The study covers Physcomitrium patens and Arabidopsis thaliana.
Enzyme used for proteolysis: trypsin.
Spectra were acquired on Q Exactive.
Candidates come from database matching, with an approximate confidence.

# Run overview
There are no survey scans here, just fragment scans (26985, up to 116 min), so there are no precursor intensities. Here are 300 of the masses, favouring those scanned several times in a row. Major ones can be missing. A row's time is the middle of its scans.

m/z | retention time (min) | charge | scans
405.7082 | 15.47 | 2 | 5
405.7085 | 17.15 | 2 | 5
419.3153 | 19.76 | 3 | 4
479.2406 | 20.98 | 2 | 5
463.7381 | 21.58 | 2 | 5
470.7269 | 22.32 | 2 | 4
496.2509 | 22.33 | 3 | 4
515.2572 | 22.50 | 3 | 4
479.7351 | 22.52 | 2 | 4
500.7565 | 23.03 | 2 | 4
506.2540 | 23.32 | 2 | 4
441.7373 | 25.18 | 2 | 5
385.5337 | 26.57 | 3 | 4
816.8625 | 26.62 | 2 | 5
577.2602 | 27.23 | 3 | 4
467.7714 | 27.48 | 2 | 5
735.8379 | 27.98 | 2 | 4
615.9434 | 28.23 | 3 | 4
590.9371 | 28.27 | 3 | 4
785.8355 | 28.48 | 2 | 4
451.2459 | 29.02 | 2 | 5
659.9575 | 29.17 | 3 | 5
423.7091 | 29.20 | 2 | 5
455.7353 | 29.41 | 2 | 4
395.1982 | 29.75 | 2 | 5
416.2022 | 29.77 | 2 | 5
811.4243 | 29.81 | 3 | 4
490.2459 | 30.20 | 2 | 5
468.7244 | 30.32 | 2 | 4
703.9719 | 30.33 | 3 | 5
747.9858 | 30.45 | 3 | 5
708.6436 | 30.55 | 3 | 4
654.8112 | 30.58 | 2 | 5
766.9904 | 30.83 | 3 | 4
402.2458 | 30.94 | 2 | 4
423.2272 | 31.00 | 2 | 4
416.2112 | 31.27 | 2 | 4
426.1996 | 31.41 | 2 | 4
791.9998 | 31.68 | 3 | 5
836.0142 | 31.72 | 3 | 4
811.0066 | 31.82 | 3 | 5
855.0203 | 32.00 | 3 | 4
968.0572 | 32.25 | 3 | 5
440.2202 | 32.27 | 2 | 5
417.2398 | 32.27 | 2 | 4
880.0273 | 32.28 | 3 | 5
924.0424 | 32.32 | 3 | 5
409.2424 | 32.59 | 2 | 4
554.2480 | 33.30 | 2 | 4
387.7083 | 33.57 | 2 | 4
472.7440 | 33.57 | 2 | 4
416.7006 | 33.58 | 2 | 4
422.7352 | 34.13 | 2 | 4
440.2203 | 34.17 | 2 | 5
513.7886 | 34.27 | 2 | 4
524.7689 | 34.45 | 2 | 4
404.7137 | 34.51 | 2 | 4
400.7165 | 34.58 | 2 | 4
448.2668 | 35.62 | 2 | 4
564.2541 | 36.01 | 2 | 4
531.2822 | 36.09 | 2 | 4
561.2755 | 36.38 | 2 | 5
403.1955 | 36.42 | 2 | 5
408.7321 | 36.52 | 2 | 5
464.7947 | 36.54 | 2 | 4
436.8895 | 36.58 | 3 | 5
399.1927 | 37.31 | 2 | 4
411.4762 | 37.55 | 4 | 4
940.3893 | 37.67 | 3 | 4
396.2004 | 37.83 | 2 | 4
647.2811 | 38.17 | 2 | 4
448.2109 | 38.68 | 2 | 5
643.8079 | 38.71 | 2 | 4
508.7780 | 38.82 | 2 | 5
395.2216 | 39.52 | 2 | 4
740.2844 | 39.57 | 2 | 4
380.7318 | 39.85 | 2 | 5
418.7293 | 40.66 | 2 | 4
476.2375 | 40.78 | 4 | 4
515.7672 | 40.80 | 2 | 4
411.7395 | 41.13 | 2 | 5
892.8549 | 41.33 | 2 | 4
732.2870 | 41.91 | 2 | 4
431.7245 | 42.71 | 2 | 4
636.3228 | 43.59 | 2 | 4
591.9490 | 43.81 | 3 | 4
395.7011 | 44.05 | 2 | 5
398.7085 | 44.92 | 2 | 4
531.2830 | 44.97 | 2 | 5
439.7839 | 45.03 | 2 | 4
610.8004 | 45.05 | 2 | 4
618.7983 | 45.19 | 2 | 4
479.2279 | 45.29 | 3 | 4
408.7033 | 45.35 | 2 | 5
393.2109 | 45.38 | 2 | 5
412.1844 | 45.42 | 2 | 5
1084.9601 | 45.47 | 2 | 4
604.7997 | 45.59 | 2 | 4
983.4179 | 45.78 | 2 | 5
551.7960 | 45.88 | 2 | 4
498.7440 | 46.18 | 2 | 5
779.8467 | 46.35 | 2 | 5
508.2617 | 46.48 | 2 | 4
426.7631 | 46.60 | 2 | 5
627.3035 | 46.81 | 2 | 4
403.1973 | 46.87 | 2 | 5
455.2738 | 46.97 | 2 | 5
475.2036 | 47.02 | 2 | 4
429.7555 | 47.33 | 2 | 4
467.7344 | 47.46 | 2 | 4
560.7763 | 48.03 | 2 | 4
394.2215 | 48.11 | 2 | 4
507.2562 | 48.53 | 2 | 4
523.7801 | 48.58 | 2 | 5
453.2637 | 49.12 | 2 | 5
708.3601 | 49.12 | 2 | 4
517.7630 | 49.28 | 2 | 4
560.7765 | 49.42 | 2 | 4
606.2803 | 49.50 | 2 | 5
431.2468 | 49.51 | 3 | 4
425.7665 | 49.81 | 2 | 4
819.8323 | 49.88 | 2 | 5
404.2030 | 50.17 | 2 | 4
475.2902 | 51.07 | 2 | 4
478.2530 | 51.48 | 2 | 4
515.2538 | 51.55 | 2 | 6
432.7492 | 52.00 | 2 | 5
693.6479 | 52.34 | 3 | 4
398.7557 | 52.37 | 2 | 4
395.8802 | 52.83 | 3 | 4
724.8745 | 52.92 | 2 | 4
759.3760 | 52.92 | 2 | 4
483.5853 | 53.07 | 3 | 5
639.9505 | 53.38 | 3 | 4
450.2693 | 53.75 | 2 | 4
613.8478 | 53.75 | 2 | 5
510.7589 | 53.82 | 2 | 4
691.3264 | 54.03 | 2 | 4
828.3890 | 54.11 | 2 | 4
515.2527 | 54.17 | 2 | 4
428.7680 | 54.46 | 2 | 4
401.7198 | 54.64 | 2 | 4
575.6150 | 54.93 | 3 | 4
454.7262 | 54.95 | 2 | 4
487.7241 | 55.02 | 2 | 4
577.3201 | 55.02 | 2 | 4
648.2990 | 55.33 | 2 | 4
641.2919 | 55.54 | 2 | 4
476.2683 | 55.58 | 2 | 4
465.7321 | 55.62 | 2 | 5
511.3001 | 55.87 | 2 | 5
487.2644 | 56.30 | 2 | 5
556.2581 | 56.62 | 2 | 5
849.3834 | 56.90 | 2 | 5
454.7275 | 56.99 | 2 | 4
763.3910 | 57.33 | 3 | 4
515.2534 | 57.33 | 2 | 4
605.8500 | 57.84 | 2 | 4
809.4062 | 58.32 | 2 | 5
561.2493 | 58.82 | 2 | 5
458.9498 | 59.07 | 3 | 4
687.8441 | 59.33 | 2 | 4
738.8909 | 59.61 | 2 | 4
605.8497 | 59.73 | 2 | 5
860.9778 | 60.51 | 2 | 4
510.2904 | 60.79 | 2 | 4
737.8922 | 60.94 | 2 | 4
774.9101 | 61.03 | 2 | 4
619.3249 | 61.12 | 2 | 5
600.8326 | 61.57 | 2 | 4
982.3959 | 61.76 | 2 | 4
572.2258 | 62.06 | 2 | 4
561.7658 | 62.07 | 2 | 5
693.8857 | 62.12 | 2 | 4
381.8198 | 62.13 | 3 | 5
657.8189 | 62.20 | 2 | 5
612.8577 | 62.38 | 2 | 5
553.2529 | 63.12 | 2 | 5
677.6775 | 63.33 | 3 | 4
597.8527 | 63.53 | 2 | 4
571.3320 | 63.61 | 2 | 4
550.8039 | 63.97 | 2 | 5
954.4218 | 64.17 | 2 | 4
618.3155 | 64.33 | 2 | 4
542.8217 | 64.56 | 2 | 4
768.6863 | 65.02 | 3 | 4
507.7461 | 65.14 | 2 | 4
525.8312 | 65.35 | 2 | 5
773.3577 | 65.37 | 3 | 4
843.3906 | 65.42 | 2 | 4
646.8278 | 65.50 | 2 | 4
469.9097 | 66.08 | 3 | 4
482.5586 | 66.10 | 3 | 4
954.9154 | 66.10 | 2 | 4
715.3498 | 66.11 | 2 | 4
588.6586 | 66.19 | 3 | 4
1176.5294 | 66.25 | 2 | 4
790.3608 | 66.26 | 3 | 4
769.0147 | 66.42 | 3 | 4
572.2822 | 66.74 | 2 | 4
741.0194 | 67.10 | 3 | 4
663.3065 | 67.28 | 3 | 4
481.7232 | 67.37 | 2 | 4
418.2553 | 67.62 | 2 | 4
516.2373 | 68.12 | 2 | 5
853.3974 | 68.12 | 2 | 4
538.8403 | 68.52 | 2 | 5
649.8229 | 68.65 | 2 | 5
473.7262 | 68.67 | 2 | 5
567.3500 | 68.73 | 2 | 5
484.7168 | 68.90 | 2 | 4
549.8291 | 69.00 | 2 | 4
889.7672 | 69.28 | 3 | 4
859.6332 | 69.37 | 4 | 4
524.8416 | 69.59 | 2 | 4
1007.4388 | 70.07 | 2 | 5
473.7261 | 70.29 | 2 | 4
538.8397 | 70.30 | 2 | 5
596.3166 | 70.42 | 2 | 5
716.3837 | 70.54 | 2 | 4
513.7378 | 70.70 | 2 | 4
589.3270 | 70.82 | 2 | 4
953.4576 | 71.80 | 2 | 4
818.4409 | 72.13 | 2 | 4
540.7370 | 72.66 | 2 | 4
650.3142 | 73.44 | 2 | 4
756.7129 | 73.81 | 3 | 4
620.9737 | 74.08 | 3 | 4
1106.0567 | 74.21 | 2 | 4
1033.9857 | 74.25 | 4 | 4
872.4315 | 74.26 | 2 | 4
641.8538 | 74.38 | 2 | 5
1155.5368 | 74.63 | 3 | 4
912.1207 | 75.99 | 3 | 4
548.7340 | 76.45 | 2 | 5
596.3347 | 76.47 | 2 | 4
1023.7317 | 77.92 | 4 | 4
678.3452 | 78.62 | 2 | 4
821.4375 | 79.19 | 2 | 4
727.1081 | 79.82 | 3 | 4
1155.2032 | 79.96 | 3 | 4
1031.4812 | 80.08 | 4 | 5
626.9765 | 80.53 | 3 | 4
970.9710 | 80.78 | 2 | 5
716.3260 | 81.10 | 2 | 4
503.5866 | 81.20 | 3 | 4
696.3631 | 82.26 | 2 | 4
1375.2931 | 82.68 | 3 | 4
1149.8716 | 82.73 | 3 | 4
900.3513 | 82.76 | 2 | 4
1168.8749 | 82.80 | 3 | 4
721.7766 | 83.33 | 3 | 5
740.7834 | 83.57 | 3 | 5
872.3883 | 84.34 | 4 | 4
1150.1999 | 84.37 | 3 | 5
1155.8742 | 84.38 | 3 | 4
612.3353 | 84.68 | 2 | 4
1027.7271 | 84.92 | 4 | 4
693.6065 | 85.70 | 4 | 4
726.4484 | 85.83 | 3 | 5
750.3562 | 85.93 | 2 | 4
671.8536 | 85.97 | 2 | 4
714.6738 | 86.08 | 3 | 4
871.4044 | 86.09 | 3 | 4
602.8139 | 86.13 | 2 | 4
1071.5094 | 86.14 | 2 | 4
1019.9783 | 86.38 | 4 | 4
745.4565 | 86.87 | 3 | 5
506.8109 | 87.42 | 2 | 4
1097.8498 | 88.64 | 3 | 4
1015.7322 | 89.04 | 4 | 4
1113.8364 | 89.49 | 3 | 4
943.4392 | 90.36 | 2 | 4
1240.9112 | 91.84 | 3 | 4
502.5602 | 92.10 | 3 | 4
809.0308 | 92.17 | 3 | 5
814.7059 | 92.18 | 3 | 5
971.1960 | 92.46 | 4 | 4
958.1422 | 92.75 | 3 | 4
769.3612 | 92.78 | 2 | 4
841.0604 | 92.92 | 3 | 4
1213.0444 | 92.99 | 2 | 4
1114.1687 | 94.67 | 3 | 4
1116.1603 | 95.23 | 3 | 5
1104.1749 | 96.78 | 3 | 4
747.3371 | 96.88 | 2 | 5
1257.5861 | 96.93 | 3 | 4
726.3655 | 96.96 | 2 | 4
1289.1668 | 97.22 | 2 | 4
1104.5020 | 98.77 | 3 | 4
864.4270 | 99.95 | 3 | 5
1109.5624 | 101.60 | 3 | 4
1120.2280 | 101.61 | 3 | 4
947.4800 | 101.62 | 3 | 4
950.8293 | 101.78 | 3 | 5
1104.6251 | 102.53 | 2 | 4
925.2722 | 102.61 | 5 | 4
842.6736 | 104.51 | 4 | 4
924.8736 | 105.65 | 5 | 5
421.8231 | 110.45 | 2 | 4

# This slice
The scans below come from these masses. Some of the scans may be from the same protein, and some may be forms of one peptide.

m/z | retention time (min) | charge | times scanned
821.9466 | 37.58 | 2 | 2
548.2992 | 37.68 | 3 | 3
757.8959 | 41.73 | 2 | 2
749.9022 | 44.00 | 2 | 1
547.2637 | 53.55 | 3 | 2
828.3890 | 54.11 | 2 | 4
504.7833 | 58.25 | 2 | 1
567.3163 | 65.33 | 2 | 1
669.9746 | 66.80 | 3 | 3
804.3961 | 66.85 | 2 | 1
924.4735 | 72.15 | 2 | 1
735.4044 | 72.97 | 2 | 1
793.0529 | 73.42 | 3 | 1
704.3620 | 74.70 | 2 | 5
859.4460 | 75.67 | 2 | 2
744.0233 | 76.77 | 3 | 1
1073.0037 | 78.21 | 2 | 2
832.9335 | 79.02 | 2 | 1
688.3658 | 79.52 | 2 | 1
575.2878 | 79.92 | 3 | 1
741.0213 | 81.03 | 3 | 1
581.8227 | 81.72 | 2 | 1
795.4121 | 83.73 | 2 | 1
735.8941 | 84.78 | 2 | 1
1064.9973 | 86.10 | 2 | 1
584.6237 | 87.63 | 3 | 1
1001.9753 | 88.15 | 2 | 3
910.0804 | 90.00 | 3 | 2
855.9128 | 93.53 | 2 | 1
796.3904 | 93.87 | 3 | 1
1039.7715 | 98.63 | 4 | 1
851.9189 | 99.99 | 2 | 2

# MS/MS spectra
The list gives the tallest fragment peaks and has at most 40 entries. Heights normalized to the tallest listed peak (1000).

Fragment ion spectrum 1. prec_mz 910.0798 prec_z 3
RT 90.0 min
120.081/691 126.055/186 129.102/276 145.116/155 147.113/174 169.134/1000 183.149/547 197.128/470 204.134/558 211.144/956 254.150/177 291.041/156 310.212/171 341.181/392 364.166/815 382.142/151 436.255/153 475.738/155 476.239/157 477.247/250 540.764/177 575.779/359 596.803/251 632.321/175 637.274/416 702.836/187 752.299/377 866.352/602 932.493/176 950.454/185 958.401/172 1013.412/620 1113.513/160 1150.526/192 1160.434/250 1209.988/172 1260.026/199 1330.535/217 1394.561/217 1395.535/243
Annotation: 169.134 (internal PV-CO) | 211.144 (b(2)) | 364.166 (y(3)) | 120.081 (immonium F) | 1013.412 (y(8)) | 866.352 (y(7)) | 204.134 (y(2)) | 183.149 (a(2)) | 197.128 (internal PV) | 637.274 (y(5)) | 341.181 (internal PVGS) | 752.299 (y(6)) | 129.102 (y(1)-H2O) | 596.803 (b(11)++) | 477.247 (y(4)) | 1160.434 (y(9)) | 1394.561 (y(11)) | 254.150 (internal PVG) | 632.321 (b(12)++) | 147.113 (y(1)) | 1209.988 (y(21)++) | 958.401 (y(16)++) | 310.212 (b(3)) | 476.239 (b(9)++ isotope) | 475.738 (b(9)++) | 436.255 (b(5)-H2O) | 382.142 (internal SFM[Oxidation])
Matches:
- IPVGSPFDHLEAASFM[Oxidation]FNDC[Carbamidomethyl]LC[Carbamidomethyl]GK (confidence 99%)

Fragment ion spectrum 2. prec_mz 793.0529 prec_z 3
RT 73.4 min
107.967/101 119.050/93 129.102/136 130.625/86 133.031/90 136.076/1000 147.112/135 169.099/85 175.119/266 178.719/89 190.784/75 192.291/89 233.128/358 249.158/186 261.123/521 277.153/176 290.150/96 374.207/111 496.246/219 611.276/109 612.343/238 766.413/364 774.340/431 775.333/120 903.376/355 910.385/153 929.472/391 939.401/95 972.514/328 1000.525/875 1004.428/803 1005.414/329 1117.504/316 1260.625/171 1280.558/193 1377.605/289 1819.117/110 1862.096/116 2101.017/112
Annotation: 136.076 (immonium Y) | 1000.525 (b(9)) | 1004.428 (y(8)) | 774.340 (y(6)) | 929.472 (b(8)) | 766.413 (b(7)) | 903.376 (y(7)) | 972.514 (a(9)) | 1117.504 (y(9)) | 1377.605 (y(11)) | 175.119 (y(1)) | 612.343 (b(5)) | 496.246 (y(4)) | 1280.558 (y(10)) | 249.158 (internal YI-CO) | 277.153 (internal YI) | 1260.625 (b(11)) | 374.207 (internal PYI) | 611.276 (y(5)) | 939.401 (y(16)-NH3++)
Matches:
- RVLNEPGYAPYITEYDASYR (confidence 99%)

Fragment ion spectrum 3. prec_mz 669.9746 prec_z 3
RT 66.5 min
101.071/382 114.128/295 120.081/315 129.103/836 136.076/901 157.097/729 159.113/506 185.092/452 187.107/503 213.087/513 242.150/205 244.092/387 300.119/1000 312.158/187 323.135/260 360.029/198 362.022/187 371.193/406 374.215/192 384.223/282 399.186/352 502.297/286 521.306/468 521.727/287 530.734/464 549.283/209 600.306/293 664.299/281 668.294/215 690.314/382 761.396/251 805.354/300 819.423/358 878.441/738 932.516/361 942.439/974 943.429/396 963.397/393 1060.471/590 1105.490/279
Annotation: 300.119 (b(3)) | 942.439 (y(7)) | 136.076 (immonium Y) | 157.097 (a(2)) | 185.092 (b(2)) | 371.193 (a(4)) | 399.186 (b(4)) | 120.081 (immonium F) | 805.354 (y(12)++) | 664.299 (precursor-NH3+++) | 1105.490 (y(8))
Matches:
- SPDVFDNKYYVDLM[Dioxidation]NR (confidence 40%)

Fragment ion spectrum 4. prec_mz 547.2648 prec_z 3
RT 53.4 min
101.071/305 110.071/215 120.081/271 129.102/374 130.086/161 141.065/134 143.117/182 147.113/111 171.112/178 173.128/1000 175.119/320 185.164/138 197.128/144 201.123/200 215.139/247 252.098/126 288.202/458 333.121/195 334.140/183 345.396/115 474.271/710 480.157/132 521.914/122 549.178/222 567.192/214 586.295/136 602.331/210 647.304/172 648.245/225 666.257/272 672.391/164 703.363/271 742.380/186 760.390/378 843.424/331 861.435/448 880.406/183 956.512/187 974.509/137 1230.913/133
Annotation: 474.271 (y(4)) | 288.202 (y(2)) | 861.435 (y(8)) | 760.390 (y(7)) | 843.424 (y(8)-H2O) | 175.119 (y(1)) | 101.071 (immonium Q) | 666.257 (b(6)) | 703.363 (y(6)) | 215.139 (internal LT) | 648.245 (b(6)-H2O) | 549.178 (b(5)-H2O) | 567.192 (b(5)) | 602.331 (y(5)) | 333.121 (b(3)) | 956.512 (y(9)-H2O) | 742.380 (y(7)-H2O) | 334.140 (internal M[Oxidation]SV) | 880.406 (b(8)) | 197.128 (internal LT-H2O) | 974.509 (y(9)) | 141.065 (b(2)-CH4SO) | 480.157 (b(4))
Matches:
- M[Oxidation]GQM[Oxidation]SVLTGTQGEIR (confidence 99%)

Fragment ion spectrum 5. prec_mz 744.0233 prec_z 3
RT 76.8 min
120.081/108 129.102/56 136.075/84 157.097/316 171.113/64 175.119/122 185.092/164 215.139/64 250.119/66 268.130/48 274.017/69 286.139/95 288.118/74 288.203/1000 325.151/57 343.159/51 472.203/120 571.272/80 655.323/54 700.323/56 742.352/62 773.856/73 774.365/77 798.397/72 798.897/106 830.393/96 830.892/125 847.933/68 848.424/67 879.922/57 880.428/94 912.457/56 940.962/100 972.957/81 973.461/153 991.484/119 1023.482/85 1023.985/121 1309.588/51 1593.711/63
Annotation: 288.203 (y(2)) | 157.097 (a(2)) | 185.092 (b(2)) | 973.461 (y(16)++ isotope) | 830.892 (y(13)++ isotope) | 175.119 (y(1)) | 1023.985 (y(17)++ isotope) | 472.203 (b(5)) | 120.081 (immonium F) | 830.393 (y(13)++) | 286.139 (b(3)) | 880.428 (y(14)++ isotope) | 1023.482 (y(17)++) | 972.957 (y(16)++) | 571.272 (b(6)) | 774.365 (y(12)++ isotope) | 288.118 (internal TGE) | 773.856 (y(12)++) | 325.151 (b(4)-H2O) | 879.922 (y(14)++) | 700.323 (y(11)++) | 343.159 (b(4)) | 268.130 (b(3)-H2O)
Matches:
- SPTGEVIFGGETM[Dioxidation]RFWDLR (confidence 50%)
- SPTGEVIFGGETMRFW[Dioxidation]DLR (confidence 35%)
Too few site-determining ions to place the modification firmly.

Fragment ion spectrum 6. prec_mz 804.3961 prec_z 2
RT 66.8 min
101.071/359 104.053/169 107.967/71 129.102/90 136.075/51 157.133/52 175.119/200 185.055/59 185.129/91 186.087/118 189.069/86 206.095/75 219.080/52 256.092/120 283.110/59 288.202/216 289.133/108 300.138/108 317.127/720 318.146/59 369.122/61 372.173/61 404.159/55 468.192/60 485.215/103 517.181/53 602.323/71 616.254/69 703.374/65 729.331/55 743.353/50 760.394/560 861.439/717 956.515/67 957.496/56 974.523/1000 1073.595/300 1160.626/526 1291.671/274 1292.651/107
Relative to scan 4, the neutral mass is about 31.99 Da lighter. Shared peaks include that scan's y(1), y(2), y(5), y(6), y(7), y(8) and y(9).
Annotation: 974.523 (y(9)) | 317.127 (b(3)) | 861.439 (y(8)) | 760.394 (y(7)) | 1160.626 (y(11)) | 101.071 (immonium Q) | 1073.595 (y(10)) | 1291.671 (y(12)) | 288.202 (y(2)) | 175.119 (y(1)) | 104.053 (immonium M) | 186.087 (internal GQ) | 289.133 (a(3)) | 300.138 (internal MSV-H2O) | 189.069 (b(2)) | 602.323 (y(5)) | 616.254 (b(6)-H2O) | 956.515 (y(9)-H2O) | 703.374 (y(6)) | 318.146 (internal MSV) | 957.496 (y(9)-NH3) | 404.159 (internal GQMS) | 219.080 (internal MS)
Matches:
- MGQMSVLTGTQGEIR (confidence 99%)

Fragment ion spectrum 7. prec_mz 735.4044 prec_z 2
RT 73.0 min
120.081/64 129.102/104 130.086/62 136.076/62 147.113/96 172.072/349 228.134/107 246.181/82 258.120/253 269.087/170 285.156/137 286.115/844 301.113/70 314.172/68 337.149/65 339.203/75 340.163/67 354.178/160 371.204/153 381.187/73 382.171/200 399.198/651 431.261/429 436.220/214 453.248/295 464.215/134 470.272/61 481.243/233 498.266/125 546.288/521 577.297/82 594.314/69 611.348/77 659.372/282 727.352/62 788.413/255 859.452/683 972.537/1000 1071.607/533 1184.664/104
Annotation: 972.537 (y(9)) | 286.115 (b(3)) | 859.452 (y(8)) | 399.198 (b(4)) | 1071.607 (y(10)) | 546.288 (y(5)) | 431.261 (y(4)) | 172.072 (b(2)) | 659.372 (y(6)) | 788.413 (y(7)) | 258.120 (a(3)) | 481.243 (b(5)-NH3) | 382.171 (b(4)-NH3) | 269.087 (b(3)-NH3) | 371.204 (a(4)) | 285.156 (internal GNL) | 498.266 (b(5)) | 228.134 (internal NL) | 129.102 (y(1)-H2O) | 147.113 (y(1)) | 246.181 (y(2)) | 611.348 (b(6)) | 381.187 (b(4)-H2O) | 301.113 (internal N[Deamidated]GQ) | 314.172 (internal LAE) | 130.086 (y(1)-NH3) | 470.272 (a(5))
Matches:
- NGNLVLAELN[Deamidated]GQVK (confidence 99%)

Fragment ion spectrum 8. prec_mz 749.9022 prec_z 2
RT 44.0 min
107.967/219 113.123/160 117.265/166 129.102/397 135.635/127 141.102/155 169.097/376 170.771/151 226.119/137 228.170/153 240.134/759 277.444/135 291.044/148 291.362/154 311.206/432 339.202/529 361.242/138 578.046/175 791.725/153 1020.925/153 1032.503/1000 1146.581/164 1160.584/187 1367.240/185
Annotation: 1032.503 (y(9)) | 240.134 (b(3)) | 339.202 (b(4)) | 311.206 (a(4)) | 129.102 (y(1)-H2O) | 169.097 (b(2)) | 1160.584 (y(10)) | 141.102 (a(2)) | 228.170 (internal VK) | 361.242 (y(3))
Matches:
- APAVKPTC[Carbamidomethyl]PTDTLK (confidence 90%)

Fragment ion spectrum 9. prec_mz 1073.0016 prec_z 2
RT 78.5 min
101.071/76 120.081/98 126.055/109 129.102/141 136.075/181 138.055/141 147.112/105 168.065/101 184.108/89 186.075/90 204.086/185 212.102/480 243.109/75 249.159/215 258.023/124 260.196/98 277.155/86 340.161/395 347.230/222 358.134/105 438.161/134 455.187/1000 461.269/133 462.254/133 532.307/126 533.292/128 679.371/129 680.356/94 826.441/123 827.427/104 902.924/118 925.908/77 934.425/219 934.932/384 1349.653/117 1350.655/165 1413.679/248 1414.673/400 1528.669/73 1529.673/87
Annotation: 455.187 (internal PNQD) | 1414.673 (y(12)) | 340.161 (internal PNQ) | 934.932 (y(16)++) | 347.230 (y(3)) | 249.159 (a(2)) | 136.075 (immonium Y) | 129.102 (y(1)-H2O) | 461.269 (y(4)) | 679.371 (y(6)) | 532.307 (y(5)) | 826.441 (y(7)) | 902.924 (y(16)-CH4SO++) | 147.112 (y(1)) | 358.134 (internal NQD) | 260.196 (y(2)) | 120.081 (immonium F) | 1529.673 (y(13)) | 277.155 (b(2)) | 925.908 (y(16)-H2O++) | 101.071 (immonium Q)
Matches:
- LYPNQDPTM[Oxidation]N[Deamidated]QFFANSLK (confidence 45%)
- LYPNQDPTM[Oxidation]NQ[Deamidated]FFANSLK (confidence 25%)
- LYPNQDPTM[Oxidation]NQFFAN[Deamidated]SLK (confidence 20%)
Too few site-determining ions to place the modification firmly.

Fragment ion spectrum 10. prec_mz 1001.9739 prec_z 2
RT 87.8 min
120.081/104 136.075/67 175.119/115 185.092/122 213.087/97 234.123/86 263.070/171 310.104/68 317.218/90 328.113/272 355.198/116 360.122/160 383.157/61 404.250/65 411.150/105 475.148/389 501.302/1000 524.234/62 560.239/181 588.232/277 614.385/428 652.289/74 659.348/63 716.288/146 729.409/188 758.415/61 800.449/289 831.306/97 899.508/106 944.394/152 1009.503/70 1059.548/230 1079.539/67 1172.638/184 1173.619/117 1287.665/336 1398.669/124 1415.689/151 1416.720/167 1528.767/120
Annotation: 501.302 (y(5)) | 614.385 (y(6)) | 475.148 (b(4)) | 1287.665 (y(12)) | 800.449 (y(8)) | 588.232 (b(5)) | 328.113 (b(3)) | 1059.548 (y(10)) | 729.409 (y(7)) | 1172.638 (y(11)) | 560.239 (a(5)) | 263.070 (internal DM[Oxidation]) | 360.122 (internal PDM[Oxidation]) | 944.394 (b(8)) | 716.288 (b(6)) | 185.092 (a(2)) | 355.198 (internal LPSG) | 411.150 (b(4)-CH4SO) | 213.087 (b(2)) | 317.218 (y(3)) | 652.289 (b(6)-CH4SO) | 310.104 (b(3)-H2O) | 404.250 (y(4)) | 524.234 (b(5)-CH4SO)
Matches:
- DPDM[Oxidation]LQDLC[Carbamidomethyl]VADLPSGIK (confidence 99%)

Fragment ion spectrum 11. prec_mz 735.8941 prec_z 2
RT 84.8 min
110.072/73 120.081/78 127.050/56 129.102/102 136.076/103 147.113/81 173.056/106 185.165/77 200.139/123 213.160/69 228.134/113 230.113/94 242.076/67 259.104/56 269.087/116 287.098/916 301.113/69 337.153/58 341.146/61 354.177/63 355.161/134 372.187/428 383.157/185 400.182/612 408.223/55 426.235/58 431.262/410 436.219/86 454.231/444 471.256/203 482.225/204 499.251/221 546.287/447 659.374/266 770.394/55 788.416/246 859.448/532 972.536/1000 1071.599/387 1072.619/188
Relative to scan 7, the neutral mass is about 0.98 Da heavier. Recurring here: that scan's y(1), y(4), y(5), y(6), y(7), y(8), y(9) and y(10). Moved by the same mass: scan 7's b(2) to 173.056, b(3) to 287.098, b(4) to 400.182, b(5) to 499.251.
Annotation: 972.536 (y(9)) | 287.098 (b(3)) | 400.182 (b(4)) | 859.448 (y(8)) | 546.287 (y(5)) | 372.187 (a(4)) | 431.262 (y(4)) | 1071.599 (y(10)) | 659.374 (y(6)) | 788.416 (y(7)) | 499.251 (b(5)) | 482.225 (b(5)-NH3) | 471.256 (a(5)) | 383.157 (b(4)-NH3) | 200.139 (internal NL-CO) | 269.087 (b(3)-H2O) | 228.134 (internal NL) | 173.056 (b(2)) | 129.102 (y(1)-H2O) | 147.113 (y(1)) | 185.165 (internal LV-CO) | 213.160 (internal LV) | 301.113 (internal N[Deamidated]GQ) | 259.104 (a(3))
Matches:
- N[Deamidated]GNLVLAELN[Deamidated]GQVK (confidence 90%)
- NGN[Deamidated]LVLAELN[Deamidated]GQVK (confidence 5%)
Too few site-determining ions to place the modification firmly.

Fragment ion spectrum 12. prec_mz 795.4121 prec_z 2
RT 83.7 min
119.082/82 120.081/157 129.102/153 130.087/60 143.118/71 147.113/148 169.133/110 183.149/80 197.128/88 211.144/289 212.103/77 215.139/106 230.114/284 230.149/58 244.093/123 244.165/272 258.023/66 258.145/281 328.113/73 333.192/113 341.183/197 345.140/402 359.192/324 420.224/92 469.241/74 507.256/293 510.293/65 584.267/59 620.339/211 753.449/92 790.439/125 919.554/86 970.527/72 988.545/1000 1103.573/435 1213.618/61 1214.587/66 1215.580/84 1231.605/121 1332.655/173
Annotation: 988.545 (y(9)) | 1103.573 (y(10)) | 345.140 (internal TQD) | 359.192 (b(4)) | 507.256 (y(4)) | 230.114 (internal TQ) | 258.145 (b(3)) | 620.339 (y(5)) | 341.183 (b(4)-H2O) | 129.102 (y(1)-H2O) | 147.113 (y(1)) | 790.439 (y(7)) | 244.093 (internal QD) | 333.192 (y(2)) | 215.139 (internal IT) | 420.224 (y(3)) | 197.128 (internal IT-H2O) | 212.103 (internal TQ-H2O) | 469.241 (b(5)-H2O) | 970.527 (y(9)-H2O) | 1213.618 (y(11)-H2O) | 130.087 (y(1)-NH3) | 584.267 (b(6)-H2O) | 230.149 (a(3))
Matches:
- SGITQDPTGILSSWK (confidence 99%)

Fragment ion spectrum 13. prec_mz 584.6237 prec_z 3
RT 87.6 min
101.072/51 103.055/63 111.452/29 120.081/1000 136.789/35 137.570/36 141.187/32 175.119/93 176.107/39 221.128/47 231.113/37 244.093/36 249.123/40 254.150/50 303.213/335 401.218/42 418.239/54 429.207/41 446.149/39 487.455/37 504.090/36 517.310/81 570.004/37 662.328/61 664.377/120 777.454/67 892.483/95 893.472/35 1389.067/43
Annotation: 120.081 (immonium F) | 303.213 (y(2)) | 664.377 (y(5)) | 892.483 (y(7)) | 175.119 (y(1)) | 517.310 (y(4)) | 777.454 (y(6)) | 662.328 (y(11)++) | 418.239 (y(3)) | 101.072 (immonium Q) | 254.150 (a(3)) | 221.128 (internal FT-CO) | 401.218 (y(3)-NH3) | 429.207 (b(4)) | 249.123 (internal FT) | 446.149 (internal SDQD) | 231.113 (internal FT-H2O) | 244.093 (internal DQ)
Matches:
- [Gln->pyro-Glu]-QGLFTSDQDLFVDKR (confidence 99%)

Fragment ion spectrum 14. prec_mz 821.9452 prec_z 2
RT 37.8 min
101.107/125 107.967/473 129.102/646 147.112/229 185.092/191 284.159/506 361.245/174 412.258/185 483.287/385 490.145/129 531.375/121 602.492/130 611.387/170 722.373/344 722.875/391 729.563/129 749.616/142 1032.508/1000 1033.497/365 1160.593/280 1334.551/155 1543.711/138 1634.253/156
Annotation: 1032.508 (y(9)) | 129.102 (y(1)-H2O) | 284.159 (internal P[Oxidation]AV) | 722.875 (y(13)++ isotope) | 483.287 (b(5)) | 722.373 (y(13)++) | 1160.593 (y(10)) | 147.112 (y(1)) | 185.092 (internal AP[Oxidation]) | 412.258 (internal P[Oxidation]AVK) | 361.245 (y(3)) | 611.387 (b(6)) | 101.107 (a(1))
Matches:
- KAP[Oxidation]AVKPTC[Carbamidomethyl]PTDTLK (confidence 40%)

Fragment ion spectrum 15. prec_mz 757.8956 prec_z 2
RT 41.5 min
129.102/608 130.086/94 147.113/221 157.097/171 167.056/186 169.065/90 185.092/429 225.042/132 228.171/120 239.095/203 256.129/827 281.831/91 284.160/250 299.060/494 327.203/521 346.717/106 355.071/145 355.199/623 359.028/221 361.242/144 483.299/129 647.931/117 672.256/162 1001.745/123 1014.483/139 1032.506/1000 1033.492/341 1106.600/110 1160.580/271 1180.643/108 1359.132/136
Annotation: 1032.506 (y(9)) | 256.129 (b(3)) | 355.199 (b(4)) | 129.102 (y(1)-H2O) | 327.203 (a(4)) | 185.092 (b(2)) | 1160.580 (y(10)) | 284.160 (internal P[Oxidation]AV) | 147.113 (y(1)) | 157.097 (a(2)) | 361.242 (y(3)) | 1014.483 (y(9)-H2O) | 483.299 (b(5)) | 228.171 (internal VK) | 130.086 (y(1)-NH3)
Matches:
- AP[Oxidation]AVKPTC[Carbamidomethyl]PTDTLK (confidence 40%)

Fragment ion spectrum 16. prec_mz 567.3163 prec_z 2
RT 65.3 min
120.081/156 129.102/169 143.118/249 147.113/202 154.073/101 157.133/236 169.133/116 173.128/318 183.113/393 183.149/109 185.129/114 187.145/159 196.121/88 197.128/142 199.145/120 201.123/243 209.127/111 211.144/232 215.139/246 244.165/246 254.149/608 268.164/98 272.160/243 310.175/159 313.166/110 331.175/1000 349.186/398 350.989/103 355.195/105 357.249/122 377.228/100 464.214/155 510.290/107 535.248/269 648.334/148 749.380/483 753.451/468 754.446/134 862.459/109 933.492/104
Annotation: 331.175 (y(2)-H2O) | 254.149 (b(3)-H2O) | 749.380 (y(6)) | 349.186 (y(2)) | 183.113 (b(2)-H2O) | 173.128 (a(2)) | 535.248 (y(4)) | 244.165 (a(3)) | 215.139 (internal IT) | 201.123 (b(2)) | 272.160 (b(3)) | 157.133 (internal AI-CO) | 147.113 (y(1)) | 129.102 (y(1)-H2O) | 187.145 (internal IT-CO) | 464.214 (y(3)) | 648.334 (y(5)) | 197.128 (internal IT-H2O) | 185.129 (internal AI) | 862.459 (y(7)) | 933.492 (y(8))
Matches:
- LSAITIADW[Oxidation]K (confidence 90%)

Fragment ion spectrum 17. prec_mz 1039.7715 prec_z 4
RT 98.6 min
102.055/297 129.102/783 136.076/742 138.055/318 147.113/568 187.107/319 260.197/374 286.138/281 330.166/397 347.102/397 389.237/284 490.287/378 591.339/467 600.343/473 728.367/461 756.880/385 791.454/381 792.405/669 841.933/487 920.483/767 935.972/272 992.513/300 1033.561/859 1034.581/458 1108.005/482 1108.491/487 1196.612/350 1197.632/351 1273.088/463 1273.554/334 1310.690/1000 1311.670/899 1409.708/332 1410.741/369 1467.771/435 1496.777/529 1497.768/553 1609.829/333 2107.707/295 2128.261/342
Annotation: 1310.690 (y(11)) | 1033.561 (y(9)) | 129.102 (y(1)-H2O) | 920.483 (y(8)) | 136.076 (immonium Y) | 792.405 (b(16)++) | 147.113 (y(1)) | 1497.768 (y(13) isotope) | 1496.777 (y(13)) | 841.933 (b(17)++) | 1108.005 (b(22)++) | 600.343 (b(5)) | 591.339 (y(5)) | 728.367 (b(14)++) | 330.166 (internal ELS) | 347.102 (internal ADC[Carbamidomethyl]) | 756.880 (b(15)++) | 791.454 (y(7)) | 490.287 (y(4)) | 260.197 (y(2)) | 1196.612 (b(12)-NH3) | 1609.829 (y(14)) | 187.107 (internal SV) | 102.055 (immonium E) | 389.237 (y(3)) | 286.138 (internal VAD)
Matches:
- RVESKPGSATAEEIGAVADC[Carbamidomethyl]GELSELSVNYLETVTTELK picked at isotope +3 (confidence 85%)

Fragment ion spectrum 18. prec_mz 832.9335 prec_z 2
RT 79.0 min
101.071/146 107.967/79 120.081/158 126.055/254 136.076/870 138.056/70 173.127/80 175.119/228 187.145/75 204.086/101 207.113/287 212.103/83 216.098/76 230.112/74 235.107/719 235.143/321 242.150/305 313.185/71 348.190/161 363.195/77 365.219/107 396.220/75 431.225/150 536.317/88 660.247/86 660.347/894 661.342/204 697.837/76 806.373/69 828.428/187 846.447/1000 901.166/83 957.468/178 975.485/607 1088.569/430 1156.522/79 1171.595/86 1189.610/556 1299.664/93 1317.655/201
Annotation: 846.447 (y(7)) | 660.347 (y(5)-H2O) | 136.076 (immonium Y) | 235.107 (b(2)) | 975.485 (y(8)) | 1189.610 (b(10)) | 1088.569 (y(9)) | 242.150 (internal LQ) | 207.113 (a(2)) | 175.119 (y(1)) | 661.342 (y(5)-NH3) | 1317.655 (y(11)) | 828.428 (y(7)-H2O) | 957.468 (y(8)-H2O) | 348.190 (b(3)) | 101.071 (immonium Q) | 1299.664 (y(11)-H2O) | 1171.595 (b(10)-H2O) | 212.103 (internal QT-H2O) | 363.195 (y(3)) | 230.112 (internal QT) | 313.185 (internal ALQ)
Matches:
- YALQTLEPAW[Oxidation]ITSR (confidence 60%)
- YALQTLEP[Oxidation]AWITSR (confidence 10%)
Too few site-determining ions to place the modification firmly.

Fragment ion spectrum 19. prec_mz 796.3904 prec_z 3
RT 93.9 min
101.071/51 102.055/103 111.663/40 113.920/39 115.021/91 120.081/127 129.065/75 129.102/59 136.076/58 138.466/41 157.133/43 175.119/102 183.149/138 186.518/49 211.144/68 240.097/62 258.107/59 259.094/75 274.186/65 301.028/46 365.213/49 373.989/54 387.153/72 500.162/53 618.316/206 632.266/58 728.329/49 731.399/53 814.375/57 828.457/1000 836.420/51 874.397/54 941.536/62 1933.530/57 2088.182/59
Annotation: 828.457 (y(8)) | 618.316 (y(6)) | 183.149 (internal IP-CO) | 102.055 (immonium E) | 175.119 (y(1)) | 211.144 (internal IP) | 274.186 (y(2)) | 240.097 (internal EQ-H2O) | 941.536 (y(9)) | 258.107 (internal EQ) | 632.266 (b(6)) | 874.397 (b(8)) | 731.399 (y(7)) | 101.071 (immonium Q) | 728.329 (b(7)-NH3)
Matches:
- NAM[Oxidation]EGLLESVEEQIPIGSAEVR (confidence 90%)

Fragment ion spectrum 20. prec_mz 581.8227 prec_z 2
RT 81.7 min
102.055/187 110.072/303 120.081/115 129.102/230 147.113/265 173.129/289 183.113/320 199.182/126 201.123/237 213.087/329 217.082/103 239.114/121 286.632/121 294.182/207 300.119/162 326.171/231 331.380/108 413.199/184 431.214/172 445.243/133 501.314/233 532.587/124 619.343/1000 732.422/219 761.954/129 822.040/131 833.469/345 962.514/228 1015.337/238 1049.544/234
Annotation: 619.343 (y(5)) | 833.469 (y(7)) | 213.087 (internal PD) | 183.113 (b(2)-H2O) | 173.129 (a(2)) | 147.113 (y(1)) | 201.123 (b(2)) | 1049.544 (y(9)) | 326.171 (internal IPD) | 129.102 (y(1)-H2O) | 962.514 (y(8)) | 732.422 (y(6)) | 294.182 (y(2)) | 102.055 (immonium E) | 413.199 (b(4)-H2O) | 431.214 (b(4)) | 120.081 (immonium F) | 217.082 (internal SE)
Matches:
- LSETIPDIFK (confidence 99%)

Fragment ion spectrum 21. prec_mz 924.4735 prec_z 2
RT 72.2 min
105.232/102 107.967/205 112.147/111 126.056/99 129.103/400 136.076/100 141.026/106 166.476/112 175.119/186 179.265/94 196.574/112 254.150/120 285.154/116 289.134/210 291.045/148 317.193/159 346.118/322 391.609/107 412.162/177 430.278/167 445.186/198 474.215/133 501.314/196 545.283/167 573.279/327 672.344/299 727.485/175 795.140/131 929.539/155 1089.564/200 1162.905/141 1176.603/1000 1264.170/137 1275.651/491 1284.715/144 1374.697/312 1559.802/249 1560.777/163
Annotation: 1176.603 (y(11)) | 1275.651 (y(12)) | 573.279 (b(5)) | 346.118 (internal C[Carbamidomethyl]GQ) | 672.344 (b(6)) | 1559.802 (y(15)) | 289.134 (b(2)) | 1089.564 (y(10)) | 445.186 (internal C[Carbamidomethyl]GQV) | 501.314 (y(5)) | 175.119 (y(1)) | 727.485 (y(7)) | 545.283 (y(10)++) | 430.278 (y(4)) | 317.193 (y(3)) | 929.539 (y(9)) | 474.215 (b(4)) | 285.154 (internal GQV)
Matches:
- KC[Carbamidomethyl]GQVVSC[Carbamidomethyl]SDILALAAR (confidence 99%)

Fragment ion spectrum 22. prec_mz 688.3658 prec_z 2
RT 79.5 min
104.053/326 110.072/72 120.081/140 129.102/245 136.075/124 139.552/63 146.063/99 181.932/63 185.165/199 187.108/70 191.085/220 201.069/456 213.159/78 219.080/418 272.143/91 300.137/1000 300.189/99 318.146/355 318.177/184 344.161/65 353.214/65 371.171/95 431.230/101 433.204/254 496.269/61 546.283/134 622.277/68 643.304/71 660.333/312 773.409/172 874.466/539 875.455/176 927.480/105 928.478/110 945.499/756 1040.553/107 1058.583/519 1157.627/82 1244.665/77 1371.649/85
Annotation: 300.137 (b(3)-H2O) | 945.499 (y(9)) | 874.466 (y(8)) | 1058.583 (y(10)) | 201.069 (b(2)-H2O) | 219.080 (b(2)) | 318.146 (b(3)) | 104.053 (immonium M) | 660.333 (y(6)) | 433.204 (y(4)) | 129.102 (y(1)-H2O) | 191.085 (a(2)) | 185.165 (internal VL-CO) | 318.177 (y(3)) | 773.409 (y(7)) | 546.283 (y(5)) | 928.478 (y(9)-NH3) | 1040.553 (b(10)-H2O) | 927.480 (y(9)-H2O) | 431.230 (b(4)) | 300.189 (internal SVL) | 213.159 (internal VL) | 1244.665 (y(12)) | 643.304 (y(6)-NH3) | 187.108 (internal SV)
Matches:
- MSVLATLNLDGNK (confidence 99%)

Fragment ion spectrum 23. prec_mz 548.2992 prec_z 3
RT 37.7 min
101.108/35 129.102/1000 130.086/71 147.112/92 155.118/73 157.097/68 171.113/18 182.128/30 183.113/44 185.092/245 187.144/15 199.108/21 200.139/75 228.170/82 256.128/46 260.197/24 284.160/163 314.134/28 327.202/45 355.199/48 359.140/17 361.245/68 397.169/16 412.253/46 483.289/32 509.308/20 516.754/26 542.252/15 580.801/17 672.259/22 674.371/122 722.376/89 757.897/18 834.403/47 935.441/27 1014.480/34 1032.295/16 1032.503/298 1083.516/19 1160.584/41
Compared with scan 8, the neutral mass is about 144.09 Da heavier. The peaks in common include scan 8's y(3) and y(9). Shifted by that mass: scan 8's b(4) to 483.289 (b(5) here).
Annotation: 129.102 (y(1)-H2O) | 1032.503 (y(9)) | 284.160 (internal P[Oxidation]AV) | 674.371 (y(6)) | 147.112 (y(1)) | 722.376 (y(13)++) | 200.139 (b(2)) | 130.086 (y(1)-NH3) | 157.097 (b(3)++) | 361.245 (y(3)) | 355.199 (internal AP[Oxidation]AV) | 834.403 (y(7)) | 412.253 (internal P[Oxidation]AVK) | 256.128 (internal AP[Oxidation]A) | 327.202 (internal KPT) | 183.113 (b(2)-NH3) | 101.108 (a(1)) | 483.289 (b(5)) | 182.128 (b(2)-H2O) | 314.134 (internal PTD) | 935.441 (y(8)) | 516.754 (y(9)++) | 260.197 (y(2)) | 672.259 (internal PTC[Carbamidomethyl]PTD) | 509.308 (internal P[Oxidation]AVKP) | 757.897 (y(14)++) | 359.140 (internal PTC[Carbamidomethyl]) | 580.801 (y(10)++)
Matches:
- KAP[Oxidation]AVKPTC[Carbamidomethyl]PTDTLK (confidence 85%)

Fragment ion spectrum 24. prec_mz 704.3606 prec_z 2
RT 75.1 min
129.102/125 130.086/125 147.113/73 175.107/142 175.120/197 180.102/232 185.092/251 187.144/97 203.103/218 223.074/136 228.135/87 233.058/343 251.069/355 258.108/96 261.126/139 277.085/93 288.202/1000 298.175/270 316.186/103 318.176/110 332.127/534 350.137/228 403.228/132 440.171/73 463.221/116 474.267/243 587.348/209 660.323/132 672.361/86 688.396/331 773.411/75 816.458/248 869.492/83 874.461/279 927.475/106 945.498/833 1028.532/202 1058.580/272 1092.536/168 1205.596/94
Compared with scan 22, this peptide measures about 31.99 Da heavier. The peaks in common include that scan's y(3), y(6), y(7), y(8), y(9) and y(10). Shifted by that mass: scan 22's b(2) to 251.069, b(3) to 350.137, b(4) to 463.221.
Annotation: 945.498 (y(9)) | 332.127 (b(3)-H2O) | 251.069 (b(2)) | 233.058 (b(2)-H2O) | 874.461 (y(8)) | 1058.580 (y(10)) | 350.137 (b(3)) | 223.074 (a(2)) | 660.323 (y(6)) | 129.102 (y(1)-H2O) | 130.086 (y(1)-NH3) | 463.221 (b(4)) | 318.176 (y(3)) | 228.135 (internal LN) | 773.411 (y(7)) | 147.113 (y(1))
Matches:
- M[Dioxidation]SVLATLNLDGNK (confidence 85%)

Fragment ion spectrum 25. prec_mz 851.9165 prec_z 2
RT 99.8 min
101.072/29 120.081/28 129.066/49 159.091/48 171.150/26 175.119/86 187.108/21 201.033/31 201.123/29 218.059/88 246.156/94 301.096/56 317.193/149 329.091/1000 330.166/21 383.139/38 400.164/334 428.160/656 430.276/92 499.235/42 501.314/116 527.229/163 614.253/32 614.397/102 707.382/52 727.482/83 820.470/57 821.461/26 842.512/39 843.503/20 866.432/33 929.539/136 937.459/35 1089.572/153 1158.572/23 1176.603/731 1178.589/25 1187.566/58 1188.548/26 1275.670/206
Against scan 21, the neutral mass is about 145.11 Da lighter. Recurring here: scan 21's y(3), y(4), y(5), y(7), y(9), y(10), y(11) and y(12). Moved by the same mass: scan 21's b(5) to 428.160 (b(4) here), b(6) to 527.229 (b(5) here).
Annotation: 329.091 (b(3)) | 1176.603 (y(11)) | 428.160 (b(4)) | 400.164 (a(4)) | 1275.670 (y(12)) | 527.229 (b(5)) | 1089.572 (y(10)) | 317.193 (y(3)) | 929.539 (y(9)) | 501.314 (y(5)) | 614.397 (y(6)) | 246.156 (y(2)) | 430.276 (y(4)) | 218.059 (b(2)) | 175.119 (y(1)) | 727.482 (y(7)) | 301.096 (a(3)) | 499.235 (a(5)) | 842.512 (y(8)) | 187.108 (internal VS)
Matches:
- C[Carbamidomethyl]GQ[Ammonia-loss]VVSC[Carbamidomethyl]SDILALAAR (confidence 75%)

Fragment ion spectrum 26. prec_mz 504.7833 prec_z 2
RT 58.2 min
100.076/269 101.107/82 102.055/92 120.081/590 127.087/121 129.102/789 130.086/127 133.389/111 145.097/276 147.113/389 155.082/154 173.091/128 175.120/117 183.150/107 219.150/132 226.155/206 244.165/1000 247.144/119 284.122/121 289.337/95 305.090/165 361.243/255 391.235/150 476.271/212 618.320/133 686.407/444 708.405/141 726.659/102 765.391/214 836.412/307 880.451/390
Annotation: 244.165 (y(2)) | 129.102 (y(1)-H2O) | 120.081 (immonium F) | 880.451 (y(8)) | 147.113 (y(1)) | 765.391 (b(7)) | 226.155 (y(2)-H2O) | 391.235 (y(3)) | 708.405 (y(6)) | 618.320 (b(6)) | 219.150 (internal VF-CO) | 130.086 (y(1)-NH3) | 284.122 (b(3)-NH3) | 247.144 (internal VF) | 101.107 (a(1))
Matches:
- KGDVFAFPK (confidence 90%)

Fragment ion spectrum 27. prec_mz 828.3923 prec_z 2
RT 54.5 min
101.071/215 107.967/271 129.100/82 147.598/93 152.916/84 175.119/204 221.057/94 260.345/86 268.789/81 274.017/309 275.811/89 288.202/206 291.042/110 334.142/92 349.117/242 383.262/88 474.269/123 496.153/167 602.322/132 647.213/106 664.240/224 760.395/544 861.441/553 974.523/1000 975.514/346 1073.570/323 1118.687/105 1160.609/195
Compared with scan 4, this peptide measures about 16.00 Da heavier. Shared peaks include scan 4's y(1), y(2), y(4), y(5), y(7), y(8) and y(9). Shifted by that mass: scan 4's b(3) to 349.117, b(4) to 496.153.
Annotation: 974.523 (y(9)) | 861.441 (y(8)) | 760.395 (y(7)) | 349.117 (b(3)) | 664.240 (b(6)-H2O) | 101.071 (immonium Q) | 288.202 (y(2)) | 175.119 (y(1)) | 1160.609 (y(11)) | 496.153 (b(4)) | 602.322 (y(5)) | 474.269 (y(4)) | 221.057 (b(2)) | 334.142 (internal M[Oxidation]SV)
Matches:
- M[Dioxidation]GQM[Oxidation]SVLTGTQGEIR (confidence 90%)

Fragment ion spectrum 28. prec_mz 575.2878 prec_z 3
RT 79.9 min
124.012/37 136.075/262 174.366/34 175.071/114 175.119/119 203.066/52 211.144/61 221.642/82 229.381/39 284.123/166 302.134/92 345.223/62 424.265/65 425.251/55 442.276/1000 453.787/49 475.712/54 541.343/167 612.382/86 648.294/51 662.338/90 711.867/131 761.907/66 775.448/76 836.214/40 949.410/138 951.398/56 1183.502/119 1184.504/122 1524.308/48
Annotation: 442.276 (y(4)) | 136.075 (immonium Y) | 541.343 (y(5)) | 284.123 (b(3)-H2O) | 949.410 (b(10)) | 711.867 (y(14)++) | 175.119 (y(1)) | 175.071 (a(2)) | 302.134 (b(3)) | 662.338 (y(13)++) | 612.382 (y(6)) | 221.642 (y(4)++) | 775.448 (y(7)) | 424.265 (y(4)-H2O) | 345.223 (y(3)) | 211.144 (internal PL) | 425.251 (y(4)-NH3) | 203.066 (b(2))
Matches:
- DSVVLSGGPDYAVPLGR + a sodium ion in place of a proton (+21.982 Da) (site open) (confidence 90%)

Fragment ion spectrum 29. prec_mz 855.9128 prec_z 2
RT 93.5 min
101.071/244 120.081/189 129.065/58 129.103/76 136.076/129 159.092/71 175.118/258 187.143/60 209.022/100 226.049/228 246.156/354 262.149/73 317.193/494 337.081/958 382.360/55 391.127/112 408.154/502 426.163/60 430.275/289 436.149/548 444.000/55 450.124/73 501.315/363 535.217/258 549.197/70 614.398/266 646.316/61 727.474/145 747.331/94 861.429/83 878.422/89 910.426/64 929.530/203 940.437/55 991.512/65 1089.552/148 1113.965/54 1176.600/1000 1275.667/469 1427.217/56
Relative to scan 21, this peptide measures about 137.12 Da lighter. The peaks in common include scan 21's y(3), y(4), y(5), y(7), y(9), y(10), y(11) and y(12). Shifted by that mass: scan 21's b(5) to 436.149 (b(4) here), b(6) to 535.217 (b(5) here).
Annotation: 1176.600 (y(11)) | 337.081 (b(3)) | 436.149 (b(4)) | 408.154 (a(4)) | 317.193 (y(3)) | 1275.667 (y(12)) | 501.315 (y(5)) | 246.156 (y(2)) | 430.275 (y(4)) | 614.398 (y(6)) | 535.217 (b(5)) | 175.118 (y(1)) | 101.071 (immonium Q) | 929.530 (y(9)) | 1089.552 (y(10)) | 727.474 (y(7)) | 209.022 (b(2)) | 450.124 (internal SC[Carbamidomethyl]SD)
Matches:
- C[Trioxidation]GQVVSC[Carbamidomethyl]SDILALAAR (confidence 85%)

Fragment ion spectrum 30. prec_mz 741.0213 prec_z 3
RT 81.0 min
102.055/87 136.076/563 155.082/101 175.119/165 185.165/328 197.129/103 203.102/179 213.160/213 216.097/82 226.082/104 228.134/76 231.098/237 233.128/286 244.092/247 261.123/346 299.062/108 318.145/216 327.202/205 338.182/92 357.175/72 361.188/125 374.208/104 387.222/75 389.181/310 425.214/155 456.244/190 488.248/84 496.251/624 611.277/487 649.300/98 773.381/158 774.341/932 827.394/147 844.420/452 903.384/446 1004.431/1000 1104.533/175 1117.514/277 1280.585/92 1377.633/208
Against scan 2, the neutral mass is about 156.09 Da lighter. The peaks in common include scan 2's y(4), y(5), y(6), y(7), y(8), y(9), y(10) and y(11). Moved by the same mass: scan 2's b(5) to 456.244 (b(4) here), b(8) to 773.381 (b(7) here), b(9) to 844.420 (b(8) here), b(11) to 1104.533 (b(10) here).
Annotation: 1004.431 (y(8)) | 774.341 (y(6)) | 496.251 (y(4)) | 136.076 (immonium Y) | 611.277 (y(5)) | 844.420 (b(8)) | 903.384 (y(7)) | 261.123 (internal PY) | 185.165 (a(2)) | 389.181 (internal PGYA) | 233.128 (internal PY-CO) | 1117.514 (y(9)) | 244.092 (internal NE) | 231.098 (internal TE) | 318.145 (internal PGY) | 213.160 (b(2)) | 1377.633 (y(11)) | 327.202 (b(3)) | 456.244 (b(4)) | 203.102 (internal TE-CO) | 1104.533 (b(10)) | 175.119 (y(1)) | 773.381 (b(7)) | 425.214 (y(3)) | 827.394 (b(8)-NH3) | 374.208 (internal PYI) | 226.082 (internal NE-H2O) | 155.082 (internal PG) | 649.300 (internal PGYAPY) | 338.182 (y(2)) | 1280.585 (y(10)) | 102.055 (immonium E) | 216.097 (internal NE-CO) | 228.134 (internal LN) | 357.175 (internal LNE)
Matches:
- VLNEPGYAPYITEYDASYR (confidence 99%)

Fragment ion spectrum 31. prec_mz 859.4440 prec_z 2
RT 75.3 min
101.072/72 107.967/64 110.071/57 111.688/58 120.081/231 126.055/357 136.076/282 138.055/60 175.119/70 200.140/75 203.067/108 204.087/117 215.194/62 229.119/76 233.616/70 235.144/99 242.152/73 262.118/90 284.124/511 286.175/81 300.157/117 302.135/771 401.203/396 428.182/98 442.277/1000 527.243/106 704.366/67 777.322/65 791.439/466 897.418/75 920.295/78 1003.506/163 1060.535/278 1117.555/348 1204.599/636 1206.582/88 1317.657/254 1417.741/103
Annotation: nothing assigned
Matches: no peptide assigned

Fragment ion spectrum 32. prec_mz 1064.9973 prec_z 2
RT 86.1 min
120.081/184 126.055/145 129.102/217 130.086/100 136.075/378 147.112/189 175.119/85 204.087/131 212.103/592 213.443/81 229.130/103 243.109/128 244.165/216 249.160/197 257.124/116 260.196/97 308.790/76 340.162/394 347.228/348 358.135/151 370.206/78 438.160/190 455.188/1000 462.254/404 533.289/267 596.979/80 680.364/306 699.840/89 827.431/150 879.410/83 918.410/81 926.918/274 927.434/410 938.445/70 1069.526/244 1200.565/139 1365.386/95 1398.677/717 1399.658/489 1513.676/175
Annotation: 455.188 (internal PNQD) | 1398.677 (y(12)) | 212.103 (internal PN) | 462.254 (y(4)) | 340.162 (internal PNQ) | 136.075 (immonium Y) | 347.228 (y(3)) | 680.364 (y(6)) | 926.918 (y(16)++) | 533.289 (y(5)) | 1069.526 (y(9)) | 129.102 (y(1)-H2O) | 249.160 (a(2)) | 147.112 (y(1)) | 120.081 (immonium F) | 1513.676 (y(13)) | 358.135 (internal NQD) | 827.431 (y(7)) | 1200.565 (y(10)) | 243.109 (internal NQ) | 130.086 (y(1)-NH3) | 260.196 (y(2)) | 699.840 (y(12)++) | 918.410 (y(16)-NH3++) | 938.445 (y(8)-NH3)
Matches:
- LYPNQDPTMNQFFAN[Deamidated]SLK (confidence 99%)

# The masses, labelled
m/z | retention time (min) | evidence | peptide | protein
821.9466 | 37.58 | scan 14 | KAP[Oxidation]AVKPTC[Carbamidomethyl]PTDTLK (only a guess) | At2g45180 (Q42044), if the peptide is right
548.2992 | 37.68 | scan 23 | KAP[Oxidation]AVKPTC[Carbamidomethyl]PTDTLK | At2g45180 (Q42044)
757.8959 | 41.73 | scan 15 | AP[Oxidation]AVKPTC[Carbamidomethyl]PTDTLK (only a guess) | At2g45180 (Q42044), if the peptide is right
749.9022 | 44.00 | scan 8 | APAVKPTC[Carbamidomethyl]PTDTLK | At2g45180 (Q42044)
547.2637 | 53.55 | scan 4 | M[Oxidation]GQM[Oxidation]SVLTGTQGEIR | PER12
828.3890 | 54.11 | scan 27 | M[Dioxidation]GQM[Oxidation]SVLTGTQGEIR | PER12
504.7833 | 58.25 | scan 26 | KGDVFAFPK | GLP4
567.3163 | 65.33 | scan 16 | LSAITIADW[Oxidation]K | Leucine-rich repeat (LRR) family protein (Q9LT39)
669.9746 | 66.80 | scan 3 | SPDVFDNKYYVDLM[Dioxidation]NR (only a guess) | PER12, if the peptide is right
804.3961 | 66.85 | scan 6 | MGQMSVLTGTQGEIR | PER12
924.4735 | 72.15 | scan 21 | KC[Carbamidomethyl]GQVVSC[Carbamidomethyl]SDILALAAR | PER12
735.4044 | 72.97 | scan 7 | NGNLVLAELN[Deamidated]GQVK | At1g78820
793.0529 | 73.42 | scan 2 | RVLNEPGYAPYITEYDASYR | At1g78820
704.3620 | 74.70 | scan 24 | M[Dioxidation]SVLATLNLDGNK | Leucine-rich repeat (LRR) family protein (Q9LT39)
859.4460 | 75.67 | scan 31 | unlabelled | -
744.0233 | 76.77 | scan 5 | SPTGEVIFGGETM[Dioxidation]RFWDLR (site uncertain) | psbC
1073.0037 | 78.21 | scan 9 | LYPNQDPTM[Oxidation]N[Deamidated]QFFANSLK (site uncertain) | PER12
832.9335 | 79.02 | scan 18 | YALQTLEPAW[Oxidation]ITSR (uncertain) | rpl16 (or a close relative), if the peptide is right
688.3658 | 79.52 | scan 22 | MSVLATLNLDGNK | Leucine-rich repeat (LRR) family protein (Q9LT39)
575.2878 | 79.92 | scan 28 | DSVVLSGGPDYAVPLGR plus a sodium ion in place of a proton (+21.982 Da), site not determined | PER12
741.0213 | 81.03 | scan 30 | VLNEPGYAPYITEYDASYR | At1g78820
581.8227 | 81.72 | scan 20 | LSETIPDIFK | Leucine-rich repeat (LRR) family protein (Q9FW48)
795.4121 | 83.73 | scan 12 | SGITQDPTGILSSWK | Leucine-rich repeat (LRR) family protein (Q9FW48)
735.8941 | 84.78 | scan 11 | N[Deamidated]GNLVLAELN[Deamidated]GQVK (site uncertain) | At1g78820
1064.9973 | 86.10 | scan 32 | LYPNQDPTMNQFFAN[Deamidated]SLK | PER12
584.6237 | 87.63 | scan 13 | [Gln->pyro-Glu]-QGLFTSDQDLFVDKR | PER12
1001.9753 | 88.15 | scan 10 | DPDM[Oxidation]LQDLC[Carbamidomethyl]VADLPSGIK | GLP4
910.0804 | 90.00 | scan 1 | IPVGSPFDHLEAASFM[Oxidation]FNDC[Carbamidomethyl]LC[Carbamidomethyl]GK | Leucine-rich repeat (LRR) family protein (Q9LT39)
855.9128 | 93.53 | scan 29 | C[Trioxidation]GQVVSC[Carbamidomethyl]SDILALAAR | PER12
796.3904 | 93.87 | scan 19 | NAM[Oxidation]EGLLESVEEQIPIGSAEVR | At1g17220
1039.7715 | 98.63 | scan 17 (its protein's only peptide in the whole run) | RVESKPGSATAEEIGAVADC[Carbamidomethyl]GELSELSVNYLETVTTELK picked at isotope +3 | PME25 (rests on one peptide)
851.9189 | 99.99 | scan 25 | C[Carbamidomethyl]GQ[Ammonia-loss]VVSC[Carbamidomethyl]SDILALAAR (uncertain) | PER12, if the peptide is right

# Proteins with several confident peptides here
- Scans 1, 16, 22 and 24: 3 peptides of Leucine-rich repeat (LRR) family protein (At3g20820, Q9LT39). These scans cover residues 104-113, 246-258 and 334-357 of its 365 residues.
- Scans 2, 7, 11 and 30: 3 peptides of EP1-like glycoprotein 1 (At1g78820, Q9ZVA1). These scans cover residues 31-50 and 114-127 of its 455 residues.
- Scans 4, 6, 9, 13, 21, 27, 28, 29 and 32: 6 peptides of Peroxidase 12 (PER12, Q96520). These scans cover residues 133-166, 227-244, 278-292 and 318-332 of its 358 residues. Scans 3 and 25 may belong here too.
- Scans 8 and 23: 2 peptides of At2g45180 (At2g45180, Q42044). These scans cover residues 44-58 of its 134 residues. Scans 14 and 15 may belong here too.
- Scans 10 and 26: 2 peptides of Germin-like protein subfamily 2 member 1 (GLP4, P94014). These scans cover residues 24-41 and 143-151 of its 219 residues.
- Scans 12 and 20: 2 peptides of Leucine-rich repeat (LRR) family protein (At1g33600, Q9FW48). These scans cover residues 41-55 and 210-219 of its 478 residues.